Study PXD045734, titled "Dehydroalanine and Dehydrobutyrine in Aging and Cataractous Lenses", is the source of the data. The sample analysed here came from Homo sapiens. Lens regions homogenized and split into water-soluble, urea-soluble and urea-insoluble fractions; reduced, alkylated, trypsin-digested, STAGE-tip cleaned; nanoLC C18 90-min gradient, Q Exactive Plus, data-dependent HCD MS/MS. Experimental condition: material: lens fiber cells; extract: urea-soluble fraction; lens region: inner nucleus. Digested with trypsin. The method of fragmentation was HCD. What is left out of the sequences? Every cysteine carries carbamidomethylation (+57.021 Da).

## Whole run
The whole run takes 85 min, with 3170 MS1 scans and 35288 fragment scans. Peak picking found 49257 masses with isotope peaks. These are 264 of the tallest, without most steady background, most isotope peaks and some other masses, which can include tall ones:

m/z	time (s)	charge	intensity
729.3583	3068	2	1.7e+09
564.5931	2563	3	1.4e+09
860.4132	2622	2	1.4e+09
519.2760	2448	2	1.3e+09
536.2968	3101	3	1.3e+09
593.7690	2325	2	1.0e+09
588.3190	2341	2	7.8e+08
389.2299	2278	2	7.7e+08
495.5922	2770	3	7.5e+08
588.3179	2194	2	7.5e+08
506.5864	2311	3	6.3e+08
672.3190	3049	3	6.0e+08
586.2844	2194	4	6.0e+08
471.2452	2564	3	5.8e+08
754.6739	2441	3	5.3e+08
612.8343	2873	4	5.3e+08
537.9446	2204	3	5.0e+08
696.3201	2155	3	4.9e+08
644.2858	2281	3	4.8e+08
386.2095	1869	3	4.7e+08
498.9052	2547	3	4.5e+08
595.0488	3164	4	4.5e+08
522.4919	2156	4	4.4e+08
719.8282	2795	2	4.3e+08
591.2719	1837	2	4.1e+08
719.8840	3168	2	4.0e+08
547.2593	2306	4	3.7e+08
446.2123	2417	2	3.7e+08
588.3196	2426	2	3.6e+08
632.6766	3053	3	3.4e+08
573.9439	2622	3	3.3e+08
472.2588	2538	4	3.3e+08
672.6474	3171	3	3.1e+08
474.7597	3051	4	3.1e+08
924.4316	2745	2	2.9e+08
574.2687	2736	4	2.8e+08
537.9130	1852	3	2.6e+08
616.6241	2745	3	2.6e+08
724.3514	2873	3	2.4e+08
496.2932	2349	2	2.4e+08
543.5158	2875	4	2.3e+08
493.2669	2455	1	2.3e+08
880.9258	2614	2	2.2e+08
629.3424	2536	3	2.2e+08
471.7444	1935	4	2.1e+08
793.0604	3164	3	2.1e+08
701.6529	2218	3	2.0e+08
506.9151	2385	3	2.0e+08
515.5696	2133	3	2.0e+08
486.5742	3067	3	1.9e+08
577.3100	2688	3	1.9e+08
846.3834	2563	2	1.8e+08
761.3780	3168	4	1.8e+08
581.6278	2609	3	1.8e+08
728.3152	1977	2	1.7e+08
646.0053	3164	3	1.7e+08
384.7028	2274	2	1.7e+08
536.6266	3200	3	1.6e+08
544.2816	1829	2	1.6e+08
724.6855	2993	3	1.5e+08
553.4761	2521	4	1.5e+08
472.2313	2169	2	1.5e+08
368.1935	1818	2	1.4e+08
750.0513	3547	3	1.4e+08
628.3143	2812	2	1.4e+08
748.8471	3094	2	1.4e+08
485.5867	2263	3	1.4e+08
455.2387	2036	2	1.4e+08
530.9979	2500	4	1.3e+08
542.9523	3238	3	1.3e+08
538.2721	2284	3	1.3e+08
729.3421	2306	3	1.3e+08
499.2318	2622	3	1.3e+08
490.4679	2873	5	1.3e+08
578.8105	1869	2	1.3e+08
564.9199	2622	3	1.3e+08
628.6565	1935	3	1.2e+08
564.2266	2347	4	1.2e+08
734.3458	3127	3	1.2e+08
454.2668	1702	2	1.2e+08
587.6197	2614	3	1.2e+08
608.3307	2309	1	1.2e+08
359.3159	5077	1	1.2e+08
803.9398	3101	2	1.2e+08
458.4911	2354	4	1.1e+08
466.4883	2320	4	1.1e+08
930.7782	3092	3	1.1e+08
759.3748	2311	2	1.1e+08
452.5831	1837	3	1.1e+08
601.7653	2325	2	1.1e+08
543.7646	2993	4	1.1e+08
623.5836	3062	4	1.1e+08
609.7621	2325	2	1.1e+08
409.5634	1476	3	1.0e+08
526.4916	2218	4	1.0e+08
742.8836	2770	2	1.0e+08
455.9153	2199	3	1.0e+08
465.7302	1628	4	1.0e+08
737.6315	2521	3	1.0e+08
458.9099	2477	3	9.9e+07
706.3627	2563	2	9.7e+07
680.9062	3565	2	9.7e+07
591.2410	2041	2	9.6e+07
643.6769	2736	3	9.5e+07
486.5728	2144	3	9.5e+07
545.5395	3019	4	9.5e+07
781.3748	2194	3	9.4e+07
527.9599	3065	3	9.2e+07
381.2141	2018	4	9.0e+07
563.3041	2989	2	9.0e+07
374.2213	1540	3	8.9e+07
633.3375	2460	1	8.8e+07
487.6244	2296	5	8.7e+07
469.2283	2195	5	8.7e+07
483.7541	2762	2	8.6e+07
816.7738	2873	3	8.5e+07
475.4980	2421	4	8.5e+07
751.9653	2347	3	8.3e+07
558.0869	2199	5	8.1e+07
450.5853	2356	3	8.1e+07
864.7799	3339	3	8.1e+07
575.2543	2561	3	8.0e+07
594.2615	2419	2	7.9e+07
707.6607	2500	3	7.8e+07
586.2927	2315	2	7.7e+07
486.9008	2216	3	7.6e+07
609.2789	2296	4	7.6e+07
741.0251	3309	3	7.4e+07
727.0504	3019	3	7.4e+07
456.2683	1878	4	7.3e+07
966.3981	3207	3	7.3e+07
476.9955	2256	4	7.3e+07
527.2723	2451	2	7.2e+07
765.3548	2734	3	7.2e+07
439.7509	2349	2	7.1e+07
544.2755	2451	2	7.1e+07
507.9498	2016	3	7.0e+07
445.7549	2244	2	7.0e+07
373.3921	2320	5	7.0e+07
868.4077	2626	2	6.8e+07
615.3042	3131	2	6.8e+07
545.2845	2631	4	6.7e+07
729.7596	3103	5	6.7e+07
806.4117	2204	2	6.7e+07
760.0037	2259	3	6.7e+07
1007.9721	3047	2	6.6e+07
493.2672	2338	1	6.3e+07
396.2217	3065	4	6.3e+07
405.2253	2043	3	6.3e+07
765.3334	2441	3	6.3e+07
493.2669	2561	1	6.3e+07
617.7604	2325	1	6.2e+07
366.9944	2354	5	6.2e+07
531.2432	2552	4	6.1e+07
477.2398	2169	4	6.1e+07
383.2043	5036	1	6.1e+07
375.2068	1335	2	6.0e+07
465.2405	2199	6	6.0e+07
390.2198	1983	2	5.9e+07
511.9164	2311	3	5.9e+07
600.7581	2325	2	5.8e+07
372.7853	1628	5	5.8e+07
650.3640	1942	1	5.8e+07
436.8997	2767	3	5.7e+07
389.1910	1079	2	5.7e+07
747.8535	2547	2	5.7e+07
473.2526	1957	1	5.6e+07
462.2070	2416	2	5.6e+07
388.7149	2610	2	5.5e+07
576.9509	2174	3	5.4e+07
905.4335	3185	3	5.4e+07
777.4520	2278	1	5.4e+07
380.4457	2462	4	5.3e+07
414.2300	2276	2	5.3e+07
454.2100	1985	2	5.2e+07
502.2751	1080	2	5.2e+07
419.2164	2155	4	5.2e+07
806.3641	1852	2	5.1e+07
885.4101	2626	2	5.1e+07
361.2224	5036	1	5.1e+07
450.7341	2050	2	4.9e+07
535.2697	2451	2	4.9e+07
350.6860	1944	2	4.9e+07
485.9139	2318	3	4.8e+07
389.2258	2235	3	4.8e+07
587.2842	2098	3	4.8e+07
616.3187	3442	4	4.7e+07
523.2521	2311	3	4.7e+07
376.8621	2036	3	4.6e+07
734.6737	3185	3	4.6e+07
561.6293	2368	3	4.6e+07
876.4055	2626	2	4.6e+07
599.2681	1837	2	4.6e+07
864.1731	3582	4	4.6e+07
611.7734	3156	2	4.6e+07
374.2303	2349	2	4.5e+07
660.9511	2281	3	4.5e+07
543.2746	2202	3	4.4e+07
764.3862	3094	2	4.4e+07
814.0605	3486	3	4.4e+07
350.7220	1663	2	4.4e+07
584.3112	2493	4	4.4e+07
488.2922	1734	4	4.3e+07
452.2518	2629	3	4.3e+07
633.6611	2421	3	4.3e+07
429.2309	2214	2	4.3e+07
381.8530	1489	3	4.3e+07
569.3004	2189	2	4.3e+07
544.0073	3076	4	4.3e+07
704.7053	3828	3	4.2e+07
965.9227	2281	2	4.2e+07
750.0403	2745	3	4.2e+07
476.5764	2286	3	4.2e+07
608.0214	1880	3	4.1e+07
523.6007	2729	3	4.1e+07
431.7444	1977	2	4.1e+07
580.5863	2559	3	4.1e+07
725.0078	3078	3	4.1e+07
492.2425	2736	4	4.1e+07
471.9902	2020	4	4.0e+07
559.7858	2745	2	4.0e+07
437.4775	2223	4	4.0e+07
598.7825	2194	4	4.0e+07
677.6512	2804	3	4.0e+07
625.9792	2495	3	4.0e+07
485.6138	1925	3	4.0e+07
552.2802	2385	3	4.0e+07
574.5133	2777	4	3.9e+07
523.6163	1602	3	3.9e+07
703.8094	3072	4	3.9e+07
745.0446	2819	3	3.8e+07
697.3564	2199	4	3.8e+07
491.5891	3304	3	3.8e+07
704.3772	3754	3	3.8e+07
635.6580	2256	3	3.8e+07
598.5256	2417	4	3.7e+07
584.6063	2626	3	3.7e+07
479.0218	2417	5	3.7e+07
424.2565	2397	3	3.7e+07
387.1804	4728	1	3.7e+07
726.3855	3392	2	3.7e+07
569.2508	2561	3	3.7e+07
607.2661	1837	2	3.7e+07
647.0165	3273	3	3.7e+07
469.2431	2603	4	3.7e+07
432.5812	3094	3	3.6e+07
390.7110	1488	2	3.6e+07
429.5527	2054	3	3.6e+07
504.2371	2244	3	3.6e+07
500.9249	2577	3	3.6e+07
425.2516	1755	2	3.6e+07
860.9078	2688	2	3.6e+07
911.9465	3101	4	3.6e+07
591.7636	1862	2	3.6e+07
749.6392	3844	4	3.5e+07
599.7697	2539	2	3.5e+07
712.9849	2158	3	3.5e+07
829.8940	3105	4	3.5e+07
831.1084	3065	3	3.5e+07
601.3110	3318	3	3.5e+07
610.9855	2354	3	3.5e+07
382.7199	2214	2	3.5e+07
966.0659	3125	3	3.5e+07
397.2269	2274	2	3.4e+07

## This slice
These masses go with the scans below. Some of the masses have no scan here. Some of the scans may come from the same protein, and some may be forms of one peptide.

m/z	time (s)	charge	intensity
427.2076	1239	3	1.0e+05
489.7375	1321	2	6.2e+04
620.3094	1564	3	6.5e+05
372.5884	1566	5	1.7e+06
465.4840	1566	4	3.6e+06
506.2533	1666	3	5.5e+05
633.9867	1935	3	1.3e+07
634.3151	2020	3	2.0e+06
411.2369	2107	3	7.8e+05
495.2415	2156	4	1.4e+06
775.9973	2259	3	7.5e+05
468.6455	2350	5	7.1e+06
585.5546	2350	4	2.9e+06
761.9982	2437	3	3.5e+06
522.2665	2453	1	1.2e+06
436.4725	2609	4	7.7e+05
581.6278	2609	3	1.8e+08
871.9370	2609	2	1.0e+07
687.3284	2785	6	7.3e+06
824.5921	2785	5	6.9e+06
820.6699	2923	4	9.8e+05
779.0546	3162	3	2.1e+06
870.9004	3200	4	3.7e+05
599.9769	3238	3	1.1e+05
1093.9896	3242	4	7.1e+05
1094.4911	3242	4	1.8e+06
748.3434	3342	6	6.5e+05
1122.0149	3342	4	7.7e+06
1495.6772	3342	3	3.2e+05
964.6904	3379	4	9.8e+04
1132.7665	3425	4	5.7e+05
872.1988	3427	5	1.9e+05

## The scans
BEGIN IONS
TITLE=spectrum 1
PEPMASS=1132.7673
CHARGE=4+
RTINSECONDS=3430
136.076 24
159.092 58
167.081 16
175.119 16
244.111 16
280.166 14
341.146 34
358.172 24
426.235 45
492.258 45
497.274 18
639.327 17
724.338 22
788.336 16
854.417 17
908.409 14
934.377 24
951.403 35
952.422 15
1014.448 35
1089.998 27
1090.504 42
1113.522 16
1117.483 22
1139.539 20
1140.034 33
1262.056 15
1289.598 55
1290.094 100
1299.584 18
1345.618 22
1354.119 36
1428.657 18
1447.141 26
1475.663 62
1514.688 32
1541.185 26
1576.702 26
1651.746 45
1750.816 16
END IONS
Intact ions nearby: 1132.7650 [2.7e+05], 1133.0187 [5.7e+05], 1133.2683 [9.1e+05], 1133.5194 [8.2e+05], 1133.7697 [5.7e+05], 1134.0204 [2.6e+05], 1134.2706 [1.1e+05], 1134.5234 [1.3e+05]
Labelled peaks:
y1	175.119
y4	492.258
y5	639.327
y7	854.417
y8	1014.448
y9	1113.522
y10	1299.584
y13	1514.688
y14	1651.746
y15	1750.816
y19++	1089.998
y20++	1139.539
y23++	1289.598
y24++	1354.119
y25++	1447.141
y26++	1475.663
y27++	1541.185
y28++	1576.702
b3	358.172
b7	788.336
b8	951.403
b13++	724.338
b3-NH3	341.146
b8-NH3	934.377
b10-H2O	1117.483
int(GW)	244.111
int(PSLQ)	426.235
int(PSLQA)	497.274
immonium Y	136.076
immonium W	159.092
y19++ isotope	1090.504
y20++ isotope	1140.034
y23++ isotope	1290.094
First choice: [Carbamyl]-KGELSDDYPSLQAMGWEGNEVGSFHVHSGAWVCSQFPGYR
Reliability: 0.70
Other possibilities: K[Carbamyl]GELSDDYPSLQAMGWEGNEVGSFHVHSGAWVCSQFPGYR [0.15]
The doubt is over which residue is modified.

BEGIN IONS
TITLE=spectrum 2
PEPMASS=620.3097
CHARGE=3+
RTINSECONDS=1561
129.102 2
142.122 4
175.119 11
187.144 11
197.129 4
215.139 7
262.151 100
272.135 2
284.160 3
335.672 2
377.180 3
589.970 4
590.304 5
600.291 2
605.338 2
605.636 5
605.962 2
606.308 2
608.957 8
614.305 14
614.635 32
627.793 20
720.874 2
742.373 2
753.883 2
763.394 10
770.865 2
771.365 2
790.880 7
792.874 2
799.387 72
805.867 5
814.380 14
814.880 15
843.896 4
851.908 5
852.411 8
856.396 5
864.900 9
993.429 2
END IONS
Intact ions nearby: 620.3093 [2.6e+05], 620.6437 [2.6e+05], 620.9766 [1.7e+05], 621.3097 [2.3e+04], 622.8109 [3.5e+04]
Labelled peaks:
y1	175.119
y2	262.151
y3	377.180
y5++	335.672
y11++	627.793
b2	215.139
b5	605.338
b14++	799.387
y13-NH3++	770.865
y14-NH3++	814.380
y15-NH3++	864.900
b2-H2O	197.129
b3-H2O	284.160
b14-NH3++	790.880
a2	187.144
parent-H2O+++	614.305
parent-NH3+++	614.635
int(RD)	272.135
y13-NH3++ isotope	771.365
y14-NH3++ isotope	814.880
First choice: LTSFRPAACANHRDSR
Reliability: 0.90

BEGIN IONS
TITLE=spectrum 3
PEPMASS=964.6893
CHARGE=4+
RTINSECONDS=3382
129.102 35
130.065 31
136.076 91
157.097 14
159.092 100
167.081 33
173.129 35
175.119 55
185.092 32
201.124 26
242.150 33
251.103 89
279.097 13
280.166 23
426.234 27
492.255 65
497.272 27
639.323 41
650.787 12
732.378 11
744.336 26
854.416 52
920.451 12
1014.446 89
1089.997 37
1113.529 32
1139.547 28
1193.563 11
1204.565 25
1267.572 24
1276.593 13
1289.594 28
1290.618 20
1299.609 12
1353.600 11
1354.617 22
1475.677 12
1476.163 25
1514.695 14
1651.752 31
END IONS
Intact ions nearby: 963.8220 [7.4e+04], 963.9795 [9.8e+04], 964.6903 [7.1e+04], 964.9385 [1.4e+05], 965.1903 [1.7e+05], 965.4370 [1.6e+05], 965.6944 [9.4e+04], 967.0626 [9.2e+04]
Labelled peaks:
y1	175.119
y4	492.255
y5	639.323
y7	854.416
y8	1014.446
y9	1113.529
y10	1299.609
y13	1514.695
y14	1651.752
y19++	1089.997
y20++	1139.547
y23++	1289.594
y26++	1475.677
b2	279.097
y11-NH3	1353.600
a2	251.103
int(VG-CO)	129.102
int(VG)	157.097
int(PS-H2O)	167.081
int(SL-CO)	173.129
int(PS)	185.092
int(SL)	201.124
int(LQ)	242.150
int(PSLQ)	426.234
int(PSLQA)	497.272
immonium Y	136.076
immonium W	159.092
First choice: DYPSLQAMGWEGNEVGSFHVHSGAWVCSQFPGYR
Reliability: 0.90

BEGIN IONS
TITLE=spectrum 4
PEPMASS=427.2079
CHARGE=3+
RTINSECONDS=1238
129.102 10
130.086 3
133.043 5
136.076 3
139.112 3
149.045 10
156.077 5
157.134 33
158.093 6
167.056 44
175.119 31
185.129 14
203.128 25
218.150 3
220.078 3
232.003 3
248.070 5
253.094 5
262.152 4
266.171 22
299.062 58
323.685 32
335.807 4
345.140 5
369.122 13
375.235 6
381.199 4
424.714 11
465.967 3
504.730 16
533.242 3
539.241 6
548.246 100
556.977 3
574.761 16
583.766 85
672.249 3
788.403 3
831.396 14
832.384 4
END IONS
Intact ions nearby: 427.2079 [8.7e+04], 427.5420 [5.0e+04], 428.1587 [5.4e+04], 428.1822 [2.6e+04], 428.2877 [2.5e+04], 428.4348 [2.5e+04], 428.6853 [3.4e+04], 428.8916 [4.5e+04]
Labelled peaks:
y1	175.119
y3	375.235
y4++	266.171
y5++	323.685
y6++	381.199
y7++	424.714
y8++	504.730
y9++	548.246
y10++	583.766
b2	185.129
y1-NH3	158.093
y7-NH3	831.396
y9-H2O++	539.241
y10-H2O++	574.761
a2	157.134
int(SC)	248.070
immonium C(cam)	133.043
First choice: LASCSDDRTVR
Reliability: 0.99

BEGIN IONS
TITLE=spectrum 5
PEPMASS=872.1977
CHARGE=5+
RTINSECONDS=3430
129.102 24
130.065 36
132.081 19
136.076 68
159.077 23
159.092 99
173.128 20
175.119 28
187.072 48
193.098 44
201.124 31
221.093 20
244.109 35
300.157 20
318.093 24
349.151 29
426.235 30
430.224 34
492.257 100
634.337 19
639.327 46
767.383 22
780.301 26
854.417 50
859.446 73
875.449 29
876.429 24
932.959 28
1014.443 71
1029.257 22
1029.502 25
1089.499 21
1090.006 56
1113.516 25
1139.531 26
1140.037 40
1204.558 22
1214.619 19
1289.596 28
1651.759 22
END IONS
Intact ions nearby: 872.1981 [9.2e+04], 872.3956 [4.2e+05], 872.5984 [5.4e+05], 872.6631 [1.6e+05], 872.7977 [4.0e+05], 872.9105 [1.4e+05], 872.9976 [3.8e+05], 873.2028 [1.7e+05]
Compared with scan 3, this peptide measures about 501.22 Da heavier. The peaks in common include scan 3's y5, y7, y8, y9, y14, y19++, y20++ and y23++.
Labelled peaks:
y1	175.119
y4	492.257
y5	639.327
y6	767.383
y7	854.417
y8	1014.443
y9	1113.516
y14	1651.759
y19++	1090.006
y20++	1139.531
y23++	1289.596
b2	187.072
b3	300.157
b7	780.301
a2	159.077
int(LS-CO)	173.128
int(GY-CO)	193.098
int(LS)	201.124
int(GY)	221.093
int(GW)	244.109
int(SDD)	318.093
int(PSLQ)	426.235
immonium Y	136.076
immonium W	159.092
y20++ isotope	1140.037
First choice: GELSDDYPSLQAMGWEGNEVGSFHVHSGAWVCSQFPGYR
Reliability: 0.90

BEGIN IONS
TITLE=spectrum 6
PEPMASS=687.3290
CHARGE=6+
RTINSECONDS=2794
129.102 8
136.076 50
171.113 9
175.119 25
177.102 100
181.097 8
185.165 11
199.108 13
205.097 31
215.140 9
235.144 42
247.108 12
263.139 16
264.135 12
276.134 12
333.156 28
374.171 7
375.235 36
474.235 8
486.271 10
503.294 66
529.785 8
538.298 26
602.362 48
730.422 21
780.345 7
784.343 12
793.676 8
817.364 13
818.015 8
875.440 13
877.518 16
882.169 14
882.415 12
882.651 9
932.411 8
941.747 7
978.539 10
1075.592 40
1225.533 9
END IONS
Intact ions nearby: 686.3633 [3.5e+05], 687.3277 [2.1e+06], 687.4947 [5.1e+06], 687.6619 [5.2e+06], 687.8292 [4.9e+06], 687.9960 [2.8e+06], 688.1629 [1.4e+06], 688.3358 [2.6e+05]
Labelled peaks:
y1	175.119
y3	375.235
y4	503.294
y5	602.362
y6	730.422
y8	978.539
y9	1075.592
y9++	538.298
b2	205.097
b3	333.156
y4-NH3	486.271
y9-NH3++	529.785
a2	177.102
int(PT-CO)	171.113
int(PT-H2O)	181.097
int(PT)	199.108
int(YV-CO)	235.144
int(YV)	263.139
int(FQ)	276.134
int(PTFQ)	474.235
immonium Y	136.076
First choice: GFQYVLECDHHSGDYKHFREWGSHAPTFQVQSIR
Reliability: 0.90

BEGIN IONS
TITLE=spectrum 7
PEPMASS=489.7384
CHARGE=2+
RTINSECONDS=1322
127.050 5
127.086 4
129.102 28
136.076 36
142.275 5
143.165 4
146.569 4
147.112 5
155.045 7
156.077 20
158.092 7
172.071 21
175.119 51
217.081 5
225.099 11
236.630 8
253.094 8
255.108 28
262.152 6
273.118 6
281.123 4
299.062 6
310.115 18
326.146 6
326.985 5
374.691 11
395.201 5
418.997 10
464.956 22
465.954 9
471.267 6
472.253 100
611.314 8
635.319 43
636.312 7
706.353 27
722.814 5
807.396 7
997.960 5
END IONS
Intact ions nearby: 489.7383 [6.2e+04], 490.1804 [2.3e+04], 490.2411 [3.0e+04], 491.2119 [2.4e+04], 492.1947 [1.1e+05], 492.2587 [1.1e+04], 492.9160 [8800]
Labelled peaks:
y1	175.119
y4	472.253
y4++	236.630
y5	635.319
y6	706.353
y7	807.396
b2	172.071
b3	273.118
y1-NH3	158.092
y7-H2O++	395.201
b2-NH3	155.045
b3-H2O	255.108
b4-H2O	326.146
immonium Y	136.076
First choice: GNTAYPAER
Reliability: 0.99

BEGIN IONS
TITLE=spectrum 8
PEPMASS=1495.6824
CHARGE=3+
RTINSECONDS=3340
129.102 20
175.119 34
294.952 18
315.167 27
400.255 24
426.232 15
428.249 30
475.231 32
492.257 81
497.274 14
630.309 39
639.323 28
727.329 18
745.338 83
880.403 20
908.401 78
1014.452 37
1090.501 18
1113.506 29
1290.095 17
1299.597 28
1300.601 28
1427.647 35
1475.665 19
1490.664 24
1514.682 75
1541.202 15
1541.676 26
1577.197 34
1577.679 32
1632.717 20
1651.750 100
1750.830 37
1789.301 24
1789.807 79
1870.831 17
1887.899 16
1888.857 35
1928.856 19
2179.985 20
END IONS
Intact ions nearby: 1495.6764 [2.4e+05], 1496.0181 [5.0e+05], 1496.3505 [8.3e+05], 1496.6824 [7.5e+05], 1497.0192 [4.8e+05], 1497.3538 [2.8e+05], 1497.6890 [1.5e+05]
Against scan 5, the neutral mass is about 128.07 Da heavier. Recurring here: scan 5's y1, y4, y5, y8, y9 and y14.
Labelled peaks:
y1	175.119
y4	492.257
y5	639.323
y8	1014.452
y9	1113.506
y10	1299.597
y12	1427.647
y13	1514.682
y14	1651.750
y15	1750.830
y16	1887.899
y26++	1475.665
y27++	1541.202
y32++	1789.301
y33++	1870.831
b3	315.167
b4	428.249
b6	630.309
b7	745.338
b8	908.401
y4-NH3	475.231
b5-H2O	497.274
b7-H2O	727.329
a4	400.255
a8	880.403
y10 isotope	1300.601
y32++ isotope	1789.807
First choice: KGELSDDYPSLQAMGWEGNEVGSFHVHSGAWVCSQFPGYR
Reliability: 0.90

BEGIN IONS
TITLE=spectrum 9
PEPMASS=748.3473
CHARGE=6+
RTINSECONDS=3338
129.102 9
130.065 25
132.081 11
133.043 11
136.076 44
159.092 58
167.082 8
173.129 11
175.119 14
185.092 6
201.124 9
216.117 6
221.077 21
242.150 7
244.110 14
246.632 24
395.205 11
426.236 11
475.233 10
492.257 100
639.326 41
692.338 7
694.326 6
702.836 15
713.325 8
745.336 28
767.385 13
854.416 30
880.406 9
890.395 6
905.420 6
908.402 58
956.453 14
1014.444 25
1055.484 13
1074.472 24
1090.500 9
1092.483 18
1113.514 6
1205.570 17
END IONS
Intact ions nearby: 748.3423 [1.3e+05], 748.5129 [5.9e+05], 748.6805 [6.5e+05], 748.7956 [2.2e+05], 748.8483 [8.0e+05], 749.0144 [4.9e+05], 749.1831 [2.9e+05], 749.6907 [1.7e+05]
Same neutral mass as scan 8, at another charge and at about the same time. Recurring here: that scan's b7, b8, y1, y4, y5, y8 and y9.
Labelled peaks:
y1	175.119
y3	395.205
y4	492.257
y4++	246.632
y5	639.326
y6	767.385
y7	854.416
y8	1014.444
y9	1113.514
b7	745.336
b8	908.402
b10	1092.483
b11	1205.570
b13++	702.836
y4-NH3	475.233
b8-H2O	890.395
b10-H2O	1074.472
b13-NH3++	694.326
a8	880.406
int(PS-H2O)	167.082
int(LS-CO)	173.129
int(PS)	185.092
int(LS)	201.124
int(LQ)	242.150
int(GW)	244.110
int(PSLQ)	426.236
immonium C(cam)	133.043
immonium Y	136.076
immonium W	159.092
First choice: KGELSDDYPSLQAMGWEGNEVGSFHVHSGAWVCSQFPGYR
Reliability: 0.90

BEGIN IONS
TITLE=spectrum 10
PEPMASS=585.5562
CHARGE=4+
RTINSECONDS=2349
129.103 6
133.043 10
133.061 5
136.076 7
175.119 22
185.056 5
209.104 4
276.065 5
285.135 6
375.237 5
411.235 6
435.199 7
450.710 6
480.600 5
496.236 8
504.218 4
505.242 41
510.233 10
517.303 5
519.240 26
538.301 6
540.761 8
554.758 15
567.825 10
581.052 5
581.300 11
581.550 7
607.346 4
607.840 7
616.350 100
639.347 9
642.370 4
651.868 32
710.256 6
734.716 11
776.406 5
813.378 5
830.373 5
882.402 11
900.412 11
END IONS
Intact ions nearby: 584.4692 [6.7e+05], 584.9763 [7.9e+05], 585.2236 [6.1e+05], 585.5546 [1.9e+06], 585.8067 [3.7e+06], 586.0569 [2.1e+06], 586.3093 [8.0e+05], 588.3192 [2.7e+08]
Labelled peaks:
y1	175.119
y8++	517.303
y9++	567.825
y10++	616.350
y10+++	411.235
y11++	651.868
y12+++	480.600
y18+++	734.716
b2	285.135
b6	813.378
b7	900.412
b7++	450.710
b8++	519.240
b9++	554.758
y5-NH3	642.370
y10-H2O++	607.346
y10-NH3++	607.840
b7-H2O	882.402
b8-H2O++	510.233
parent-H2O++++	581.052
parent-NH3++++	581.300
int(HA)	209.104
parent-NH3++++ isotope	581.550
First choice: HFREWGSHAPTFQVQSIRR
Reliability: 0.99

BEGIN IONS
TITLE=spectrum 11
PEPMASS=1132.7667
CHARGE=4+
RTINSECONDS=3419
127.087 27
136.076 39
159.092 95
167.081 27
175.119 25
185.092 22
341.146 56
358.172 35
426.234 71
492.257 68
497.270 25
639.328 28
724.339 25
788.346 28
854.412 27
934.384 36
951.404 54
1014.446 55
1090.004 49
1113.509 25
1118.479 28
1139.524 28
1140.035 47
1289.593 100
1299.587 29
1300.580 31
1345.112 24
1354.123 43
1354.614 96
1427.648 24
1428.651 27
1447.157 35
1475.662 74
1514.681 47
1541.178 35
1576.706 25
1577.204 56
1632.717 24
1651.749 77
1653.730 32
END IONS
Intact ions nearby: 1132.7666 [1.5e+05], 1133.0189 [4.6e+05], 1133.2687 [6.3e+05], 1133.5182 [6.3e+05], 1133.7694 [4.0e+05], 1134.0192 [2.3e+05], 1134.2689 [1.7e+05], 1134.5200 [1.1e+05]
Labelled peaks:
y1	175.119
y4	492.257
y5	639.328
y7	854.412
y8	1014.446
y9	1113.509
y10	1299.587
y12	1427.648
y13	1514.681
y14	1651.749
y19++	1090.004
y20++	1139.524
y23++	1289.593
y24++	1354.123
y25++	1447.157
y26++	1475.662
y27++	1541.178
y28++	1576.706
b3	358.172
b7	788.346
b8	951.404
b13++	724.339
y24-H2O++	1345.112
b3-NH3	341.146
b8-NH3	934.384
b10-NH3	1118.479
int(PS-H2O)	167.081
int(PS)	185.092
int(PSLQ)	426.234
int(PSLQA)	497.270
immonium Y	136.076
immonium W	159.092
y20++ isotope	1140.035
y10 isotope	1300.580
y24++ isotope	1354.614
y12 isotope	1428.651
y28++ isotope	1577.204
First choice: K[Carbamyl]GELSDDYPSLQAMGWEGNEVGSFHVHSGAWVCSQFPGYR
Reliability: 0.45
Other possibilities: [Carbamyl]-KGELSDDYPSLQAMGWEGNEVGSFHVHSGAWVCSQFPGYR [0.45]
The doubt is over which residue is modified.

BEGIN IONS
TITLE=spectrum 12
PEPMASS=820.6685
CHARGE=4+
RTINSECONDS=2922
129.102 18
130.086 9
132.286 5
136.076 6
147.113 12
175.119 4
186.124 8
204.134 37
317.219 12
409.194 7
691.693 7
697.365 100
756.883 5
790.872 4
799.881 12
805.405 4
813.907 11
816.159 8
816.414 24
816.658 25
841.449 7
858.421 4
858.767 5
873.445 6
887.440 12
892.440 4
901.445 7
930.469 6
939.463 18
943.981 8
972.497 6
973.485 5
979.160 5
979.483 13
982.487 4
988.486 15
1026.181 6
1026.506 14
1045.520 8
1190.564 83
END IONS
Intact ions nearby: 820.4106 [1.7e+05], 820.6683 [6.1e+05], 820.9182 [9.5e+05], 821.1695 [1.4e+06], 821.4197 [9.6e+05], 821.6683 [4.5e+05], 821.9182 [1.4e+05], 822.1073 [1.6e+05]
Labelled peaks:
y1	147.113
y2	204.134
y3	317.219
y14++	841.449
y17+++	697.365
y23+++	892.440
b11	1190.564
b14++	799.881
b22+++	858.421
b23+++	901.445
b24+++	939.463
b25+++	988.486
b26+++	1026.181
y1-H2O	129.102
y1-NH3	130.086
y2-H2O	186.124
b14-H2O++	790.872
parent-H2O++++	816.159
parent-NH3++++	816.414
int(N[Deamidated]HR)	409.194
parent-NH3++++ isotope	816.658
First choice: LTSFRPAACAN[Deamidated]HRDSRLTIFEQENFLGK
Reliability: 0.40

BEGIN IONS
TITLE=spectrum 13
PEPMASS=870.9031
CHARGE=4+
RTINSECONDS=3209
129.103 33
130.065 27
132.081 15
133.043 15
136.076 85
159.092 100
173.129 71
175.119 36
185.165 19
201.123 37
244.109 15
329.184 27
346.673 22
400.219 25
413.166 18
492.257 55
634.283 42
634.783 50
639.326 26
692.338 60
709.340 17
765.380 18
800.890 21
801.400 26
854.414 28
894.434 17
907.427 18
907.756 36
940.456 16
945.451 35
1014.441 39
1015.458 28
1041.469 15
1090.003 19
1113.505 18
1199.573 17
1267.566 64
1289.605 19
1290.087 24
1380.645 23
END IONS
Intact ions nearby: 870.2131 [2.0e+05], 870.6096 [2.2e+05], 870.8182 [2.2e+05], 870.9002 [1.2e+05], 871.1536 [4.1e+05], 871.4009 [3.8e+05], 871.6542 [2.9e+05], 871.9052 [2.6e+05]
Against scan 3, the neutral mass is about 375.14 Da lighter. The peaks in common include that scan's y1, y4, y5, y7, y8, y9, y19++ and y23++.
Labelled peaks:
y1	175.119
y4	492.257
y5	639.326
y7	854.414
y8	1014.441
y9	1113.505
y19++	1090.003
y23++	1289.605
b2	201.123
b3	329.184
b4	400.219
a2	173.129
int(GW)	244.109
immonium C(cam)	133.043
immonium Y	136.076
immonium W	159.092
First choice: SLQAMGWEGNEVGSFHVHSGAWVCSQFPGYR
Reliability: 0.90

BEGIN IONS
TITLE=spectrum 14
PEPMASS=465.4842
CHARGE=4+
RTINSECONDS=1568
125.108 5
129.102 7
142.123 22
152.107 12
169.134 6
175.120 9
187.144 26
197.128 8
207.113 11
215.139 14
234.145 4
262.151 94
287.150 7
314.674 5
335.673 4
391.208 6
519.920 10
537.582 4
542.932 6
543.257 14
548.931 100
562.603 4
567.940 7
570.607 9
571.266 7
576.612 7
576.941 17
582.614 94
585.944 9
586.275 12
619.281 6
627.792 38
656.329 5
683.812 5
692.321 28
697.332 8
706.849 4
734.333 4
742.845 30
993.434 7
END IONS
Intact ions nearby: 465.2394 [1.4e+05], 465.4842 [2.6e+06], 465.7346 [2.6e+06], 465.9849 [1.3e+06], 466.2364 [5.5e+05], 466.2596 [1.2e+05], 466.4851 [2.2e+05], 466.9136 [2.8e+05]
The same neutral mass as scan 2, at another charge and at about the same time. Recurring here: scan 2's b2, y1, y2, y5++ and y11++.
Labelled peaks:
y1	175.120
y2	262.151
y5++	335.673
y11++	627.792
y13+++	519.920
y14+++	548.931
y15+++	582.614
b2	215.139
y11-NH3++	619.281
y12-NH3++	697.332
b2-H2O	197.128
a2	187.144
int(SFR)	391.208
First choice: LTSFRPAACANHRDSR
Reliability: 0.90

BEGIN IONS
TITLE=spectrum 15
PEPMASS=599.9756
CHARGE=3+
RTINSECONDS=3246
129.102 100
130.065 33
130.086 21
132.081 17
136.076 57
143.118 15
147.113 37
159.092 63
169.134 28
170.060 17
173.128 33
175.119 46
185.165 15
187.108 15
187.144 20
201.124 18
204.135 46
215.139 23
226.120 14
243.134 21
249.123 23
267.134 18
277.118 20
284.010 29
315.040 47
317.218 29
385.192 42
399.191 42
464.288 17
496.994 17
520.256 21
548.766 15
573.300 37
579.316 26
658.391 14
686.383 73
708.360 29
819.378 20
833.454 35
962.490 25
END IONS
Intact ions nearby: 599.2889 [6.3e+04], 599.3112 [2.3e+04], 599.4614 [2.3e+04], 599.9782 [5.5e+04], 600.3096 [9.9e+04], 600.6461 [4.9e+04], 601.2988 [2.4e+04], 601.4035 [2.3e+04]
Labelled peaks:
y1	147.113
y2	204.135
y3	317.218
y4	464.288
y5	579.316
y6	708.360
b5	573.300
b6	686.383
b7	833.454
b8	962.490
y1-H2O	129.102
y1-NH3	130.086
y2-NH3	187.108
a6	658.391
First choice: DSRLTIFEQEN[Deamidated]FLGK
Reliability: 0.99

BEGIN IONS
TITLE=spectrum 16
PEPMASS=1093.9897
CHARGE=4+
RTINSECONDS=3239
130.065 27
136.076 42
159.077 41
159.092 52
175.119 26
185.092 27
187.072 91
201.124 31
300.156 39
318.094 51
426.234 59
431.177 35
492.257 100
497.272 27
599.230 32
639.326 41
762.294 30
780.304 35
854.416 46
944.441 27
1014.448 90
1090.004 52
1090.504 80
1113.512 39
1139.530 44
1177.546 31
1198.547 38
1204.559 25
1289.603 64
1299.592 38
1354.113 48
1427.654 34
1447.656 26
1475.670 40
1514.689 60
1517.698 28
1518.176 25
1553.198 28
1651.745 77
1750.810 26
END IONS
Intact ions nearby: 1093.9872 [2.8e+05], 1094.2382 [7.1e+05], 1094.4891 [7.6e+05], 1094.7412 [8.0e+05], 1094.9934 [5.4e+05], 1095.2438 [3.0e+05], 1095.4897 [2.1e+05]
Against scan 5, the neutral mass is about 15.98 Da heavier. Recurring here: scan 5's y5, y7, y8, y9, y14, y19++, y20++ and y23++.
Labelled peaks:
y1	175.119
y4	492.257
y5	639.326
y7	854.416
y8	1014.448
y9	1113.512
y10	1299.592
y12	1427.654
y13	1514.689
y14	1651.745
y15	1750.810
y16++	944.441
y19++	1090.004
y20++	1139.530
y23++	1289.603
y24++	1354.113
y26++	1475.670
y32+++	1198.547
b2	187.072
b3	300.156
b7	780.304
b6-H2O	599.230
b7-H2O	762.294
a2	159.077
int(PS)	185.092
int(LS)	201.124
int(SDD)	318.094
int(PSLQ)	426.234
int(LSDD)	431.177
int(PSLQA)	497.272
immonium Y	136.076
immonium W	159.092
y19++ isotope	1090.504
First choice: GELSDDYPSLQAM[Oxidation]GWEGNEVGSFHVHSGAWVCSQFPGYR
Reliability: 0.98

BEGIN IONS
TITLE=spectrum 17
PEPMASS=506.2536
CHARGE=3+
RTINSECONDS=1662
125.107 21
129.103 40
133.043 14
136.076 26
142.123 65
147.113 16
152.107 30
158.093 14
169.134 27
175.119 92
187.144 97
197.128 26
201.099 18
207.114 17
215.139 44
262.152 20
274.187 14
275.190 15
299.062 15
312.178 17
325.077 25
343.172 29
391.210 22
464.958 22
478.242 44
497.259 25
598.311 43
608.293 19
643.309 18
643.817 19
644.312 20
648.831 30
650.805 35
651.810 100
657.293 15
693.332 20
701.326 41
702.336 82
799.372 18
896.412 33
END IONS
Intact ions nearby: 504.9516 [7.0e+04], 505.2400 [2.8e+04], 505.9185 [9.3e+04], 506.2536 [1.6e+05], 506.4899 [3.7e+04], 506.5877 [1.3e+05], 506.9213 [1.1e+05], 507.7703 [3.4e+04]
Labelled peaks:
y1	175.119
y2	312.178
y4	497.259
y5	657.293
y10++	608.293
y11++	651.810
y12++	702.336
b2	215.139
y1-NH3	158.093
y12-H2O++	693.332
b2-H2O	197.128
a2	187.144
int(SFR)	391.210
immonium C(cam)	133.043
First choice: LTSFRP[Oxidation]AACANHR
Reliability: 0.45

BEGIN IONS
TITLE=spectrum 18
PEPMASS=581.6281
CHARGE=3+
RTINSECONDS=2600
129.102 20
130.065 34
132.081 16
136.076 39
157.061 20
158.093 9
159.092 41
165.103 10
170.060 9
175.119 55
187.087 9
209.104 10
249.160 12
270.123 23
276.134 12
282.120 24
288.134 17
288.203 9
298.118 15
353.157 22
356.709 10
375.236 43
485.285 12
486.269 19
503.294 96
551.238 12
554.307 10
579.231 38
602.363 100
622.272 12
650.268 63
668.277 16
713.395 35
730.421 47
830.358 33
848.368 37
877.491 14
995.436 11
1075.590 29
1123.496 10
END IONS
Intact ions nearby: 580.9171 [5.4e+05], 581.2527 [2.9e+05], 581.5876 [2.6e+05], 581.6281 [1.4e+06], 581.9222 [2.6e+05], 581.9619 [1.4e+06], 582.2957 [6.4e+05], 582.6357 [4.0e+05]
Against scan 6, the neutral mass is about 2376.07 Da lighter. The peaks in common include that scan's y1, y3, y4, y5, y6 and y9.
Labelled peaks:
y1	175.119
y2	288.203
y3	375.236
y4	503.294
y5	602.363
y6	730.421
y7	877.491
y9	1075.590
b6	668.277
y1-NH3	158.093
y4-H2O	485.285
y4-NH3	486.269
y6-NH3	713.395
y6-H2O++	356.709
b2-H2O	298.118
b5-H2O	579.231
b6-H2O	650.268
b8-H2O	848.368
b9-H2O	995.436
b10-H2O	1123.496
a2	288.134
int(HA)	209.104
int(FQ)	276.134
int(GSH)	282.120
int(GSHA)	353.157
immonium W	159.092
First choice: EWGSHAPTFQVQSIR
Reliability: 0.99

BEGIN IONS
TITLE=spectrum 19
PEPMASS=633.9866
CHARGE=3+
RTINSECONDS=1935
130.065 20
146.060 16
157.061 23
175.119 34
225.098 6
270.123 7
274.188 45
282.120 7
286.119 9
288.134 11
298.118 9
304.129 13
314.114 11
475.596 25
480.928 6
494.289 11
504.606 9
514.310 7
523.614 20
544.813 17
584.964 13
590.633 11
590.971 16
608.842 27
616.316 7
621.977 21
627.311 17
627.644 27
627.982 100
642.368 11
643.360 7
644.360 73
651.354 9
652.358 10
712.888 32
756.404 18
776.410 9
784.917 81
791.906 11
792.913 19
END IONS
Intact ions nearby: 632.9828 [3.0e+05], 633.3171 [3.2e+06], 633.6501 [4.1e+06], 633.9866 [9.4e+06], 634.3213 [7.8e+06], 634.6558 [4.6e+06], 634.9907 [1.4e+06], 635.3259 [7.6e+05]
Labelled peaks:
y1	175.119
y11++	652.358
y14++	792.913
y15+++	590.971
y4-NH3	514.310
y5-NH3	642.368
y11-H2O++	643.360
b2-H2O	298.118
a2	288.134
parent-H2O+++	627.982
int(GSH)	282.120
First choice: EWGSHAPTFQ[Deamidated]VQSIRR
Reliability: 0.30
Other possibilities: EWGSHAPTFQVQ[Deamidated]SIRR [0.25]
The doubt is over which residue is modified.

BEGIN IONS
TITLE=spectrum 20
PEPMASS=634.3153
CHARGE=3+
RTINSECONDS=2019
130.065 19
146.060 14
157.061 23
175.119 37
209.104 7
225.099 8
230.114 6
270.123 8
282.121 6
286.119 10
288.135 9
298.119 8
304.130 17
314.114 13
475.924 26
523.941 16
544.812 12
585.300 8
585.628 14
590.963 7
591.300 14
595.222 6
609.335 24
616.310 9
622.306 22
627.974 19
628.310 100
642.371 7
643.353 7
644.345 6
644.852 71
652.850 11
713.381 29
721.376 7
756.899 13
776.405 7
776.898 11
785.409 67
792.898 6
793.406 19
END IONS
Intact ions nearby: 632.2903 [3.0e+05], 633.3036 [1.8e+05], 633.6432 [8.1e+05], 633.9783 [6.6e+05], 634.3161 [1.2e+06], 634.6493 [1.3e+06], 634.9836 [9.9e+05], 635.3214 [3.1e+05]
Labelled peaks:
y1	175.119
y11++	652.850
y12++	721.376
y14++	793.406
y15+++	591.300
y5-H2O	642.371
y5-NH3	643.353
y11-NH3++	644.345
b2-H2O	298.119
a2	288.135
parent-H2O+++	628.310
int(GSH)	282.121
First choice: EWGSHAPTFQ[Deamidated]VQ[Deamidated]SIRR
Reliability: 0.70

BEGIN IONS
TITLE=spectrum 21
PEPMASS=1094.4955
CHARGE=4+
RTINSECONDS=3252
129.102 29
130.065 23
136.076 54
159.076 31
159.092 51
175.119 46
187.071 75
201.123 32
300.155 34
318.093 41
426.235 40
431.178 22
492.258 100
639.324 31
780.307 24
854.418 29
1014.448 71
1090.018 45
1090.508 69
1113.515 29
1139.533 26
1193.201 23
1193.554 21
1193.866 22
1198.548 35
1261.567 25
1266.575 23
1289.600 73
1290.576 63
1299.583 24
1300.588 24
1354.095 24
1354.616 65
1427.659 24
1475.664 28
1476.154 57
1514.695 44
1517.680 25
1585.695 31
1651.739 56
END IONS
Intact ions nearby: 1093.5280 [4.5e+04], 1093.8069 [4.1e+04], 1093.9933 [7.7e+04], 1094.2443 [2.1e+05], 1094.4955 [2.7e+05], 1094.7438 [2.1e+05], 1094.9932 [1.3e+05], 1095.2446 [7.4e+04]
Labelled peaks:
y1	175.119
y4	492.258
y5	639.324
y7	854.418
y8	1014.448
y9	1113.515
y10	1299.583
y12	1427.659
y13	1514.695
y14	1651.739
y19++	1090.018
y20++	1139.533
y23++	1289.600
y24++	1354.095
y26++	1475.664
y32+++	1198.548
b2	187.071
b3	300.155
b7	780.307
a2	159.076
int(LS)	201.123
int(SDD)	318.093
int(PSLQ)	426.235
int(LSDD)	431.178
immonium Y	136.076
immonium W	159.092
y10 isotope	1300.588
y26++ isotope	1476.154
First choice: GELSDDYPSLQAM[Oxidation]GWEGNEVGSFHVHSGAWVCSQFPGYR as its M+2 isotope
Reliability: 0.65
Other possibilities: GELSDDYP[Oxidation]SLQAMGWEGNEVGSFHVHSGAWVCSQFPGYR as its M+2 isotope [0.10]; GELSDDYPSLQAM[Oxidation]GWEGN[Deamidated]EVGSFHVHSGAWVCSQFPGYR as its M+1 isotope [0.05]

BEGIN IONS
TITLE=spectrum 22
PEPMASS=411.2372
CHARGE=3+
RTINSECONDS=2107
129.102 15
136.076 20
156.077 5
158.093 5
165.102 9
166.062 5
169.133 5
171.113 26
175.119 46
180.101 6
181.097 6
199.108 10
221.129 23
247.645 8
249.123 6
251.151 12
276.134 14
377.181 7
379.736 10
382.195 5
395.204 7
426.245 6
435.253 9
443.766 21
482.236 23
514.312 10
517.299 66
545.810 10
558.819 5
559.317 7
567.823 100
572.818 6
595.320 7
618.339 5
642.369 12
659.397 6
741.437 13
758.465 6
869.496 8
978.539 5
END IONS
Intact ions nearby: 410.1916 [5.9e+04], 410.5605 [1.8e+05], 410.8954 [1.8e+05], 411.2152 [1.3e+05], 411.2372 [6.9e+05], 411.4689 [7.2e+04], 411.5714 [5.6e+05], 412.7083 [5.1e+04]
Against scan 10, the neutral mass is about 1107.51 Da lighter. The peaks in common include that scan's y1, y8++ and y9++.
Labelled peaks:
y1	175.119
y5	659.397
y6	758.465
y6++	379.736
y7++	443.766
y8++	517.299
y9++	567.823
b2	199.108
y1-NH3	158.093
y4-NH3	514.312
y5-NH3	642.369
y6-NH3	741.437
y7-NH3	869.496
y7-NH3++	435.253
y9-H2O++	558.819
b2-H2O	181.097
a2	171.113
int(TF-CO)	221.129
int(TF)	249.123
int(FQ)	276.134
int(TFQ)	377.181
y9-H2O++ isotope	559.317
First choice: PTFQVQSIRR
Reliability: 0.99

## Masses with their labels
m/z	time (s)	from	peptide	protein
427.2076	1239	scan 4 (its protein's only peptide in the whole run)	LASCSDDRTVR	CIAO1 (rests on one peptide)
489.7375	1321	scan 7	GNTAYPAER	CRYBA4
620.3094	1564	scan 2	LTSFRPAACANHRDSR	CRYBA4
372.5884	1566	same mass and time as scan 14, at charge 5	LTSFRPAACANHRDSR	CRYBA4
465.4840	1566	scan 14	LTSFRPAACANHRDSR	CRYBA4
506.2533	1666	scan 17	LTSFRP[Oxidation]AACANHR (only a guess)	CRYBA4, if the peptide is right
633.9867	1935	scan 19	EWGSHAPTFQ[Deamidated]VQSIRR (only a guess)	CRYBA4, if the peptide is right
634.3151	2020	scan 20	EWGSHAPTFQ[Deamidated]VQ[Deamidated]SIRR (uncertain)	CRYBA4, if the peptide is right
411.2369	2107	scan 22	PTFQVQSIRR	CRYBA4
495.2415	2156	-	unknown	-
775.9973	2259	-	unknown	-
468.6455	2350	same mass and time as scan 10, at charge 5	HFREWGSHAPTFQVQSIRR	CRYBA4
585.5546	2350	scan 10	HFREWGSHAPTFQVQSIRR	CRYBA4
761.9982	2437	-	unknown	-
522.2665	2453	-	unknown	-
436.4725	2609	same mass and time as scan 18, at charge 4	EWGSHAPTFQVQSIR	CRYBA4
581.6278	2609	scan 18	EWGSHAPTFQVQSIR	CRYBA4
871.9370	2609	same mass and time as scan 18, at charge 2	EWGSHAPTFQVQSIR	CRYBA4
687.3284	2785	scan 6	GFQYVLECDHHSGDYKHFREWGSHAPTFQVQSIR	CRYBA4
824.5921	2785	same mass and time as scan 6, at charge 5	GFQYVLECDHHSGDYKHFREWGSHAPTFQVQSIR	CRYBA4
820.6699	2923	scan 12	LTSFRPAACAN[Deamidated]HRDSRLTIFEQENFLGK (only a guess)	CRYBA4, if the peptide is right
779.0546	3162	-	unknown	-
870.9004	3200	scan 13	SLQAMGWEGNEVGSFHVHSGAWVCSQFPGYR	CRYBA4
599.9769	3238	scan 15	DSRLTIFEQEN[Deamidated]FLGK	CRYBA4
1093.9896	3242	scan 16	GELSDDYPSLQAM[Oxidation]GWEGNEVGSFHVHSGAWVCSQFPGYR	CRYBA4
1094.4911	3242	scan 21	GELSDDYPSLQAM[Oxidation]GWEGNEVGSFHVHSGAWVCSQFPGYR as its M+2 isotope (modification uncertain)	CRYBA4
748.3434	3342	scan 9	KGELSDDYPSLQAMGWEGNEVGSFHVHSGAWVCSQFPGYR	CRYBA4
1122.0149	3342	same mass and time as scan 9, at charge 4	KGELSDDYPSLQAMGWEGNEVGSFHVHSGAWVCSQFPGYR	CRYBA4
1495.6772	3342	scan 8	KGELSDDYPSLQAMGWEGNEVGSFHVHSGAWVCSQFPGYR	CRYBA4
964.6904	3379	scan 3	DYPSLQAMGWEGNEVGSFHVHSGAWVCSQFPGYR	CRYBA4
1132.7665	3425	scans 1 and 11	[Carbamyl]-KGELSDDYPSLQAMGWEGNEVGSFHVHSGAWVCSQFPGYR (site uncertain)	CRYBA4
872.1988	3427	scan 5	GELSDDYPSLQAMGWEGNEVGSFHVHSGAWVCSQFPGYR	CRYBA4

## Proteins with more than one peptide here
- Scans 1, 2, 3, 5, 6, 7, 8, 9, 10, 11, 13, 14, 15, 16, 18, 21 and 22: 11 peptides of Beta-crystallin A4 (CRYBA4, P53673). These scans cover residues 82-193 of its 196 residues. Scans 12, 17, 19 and 20 may belong here too.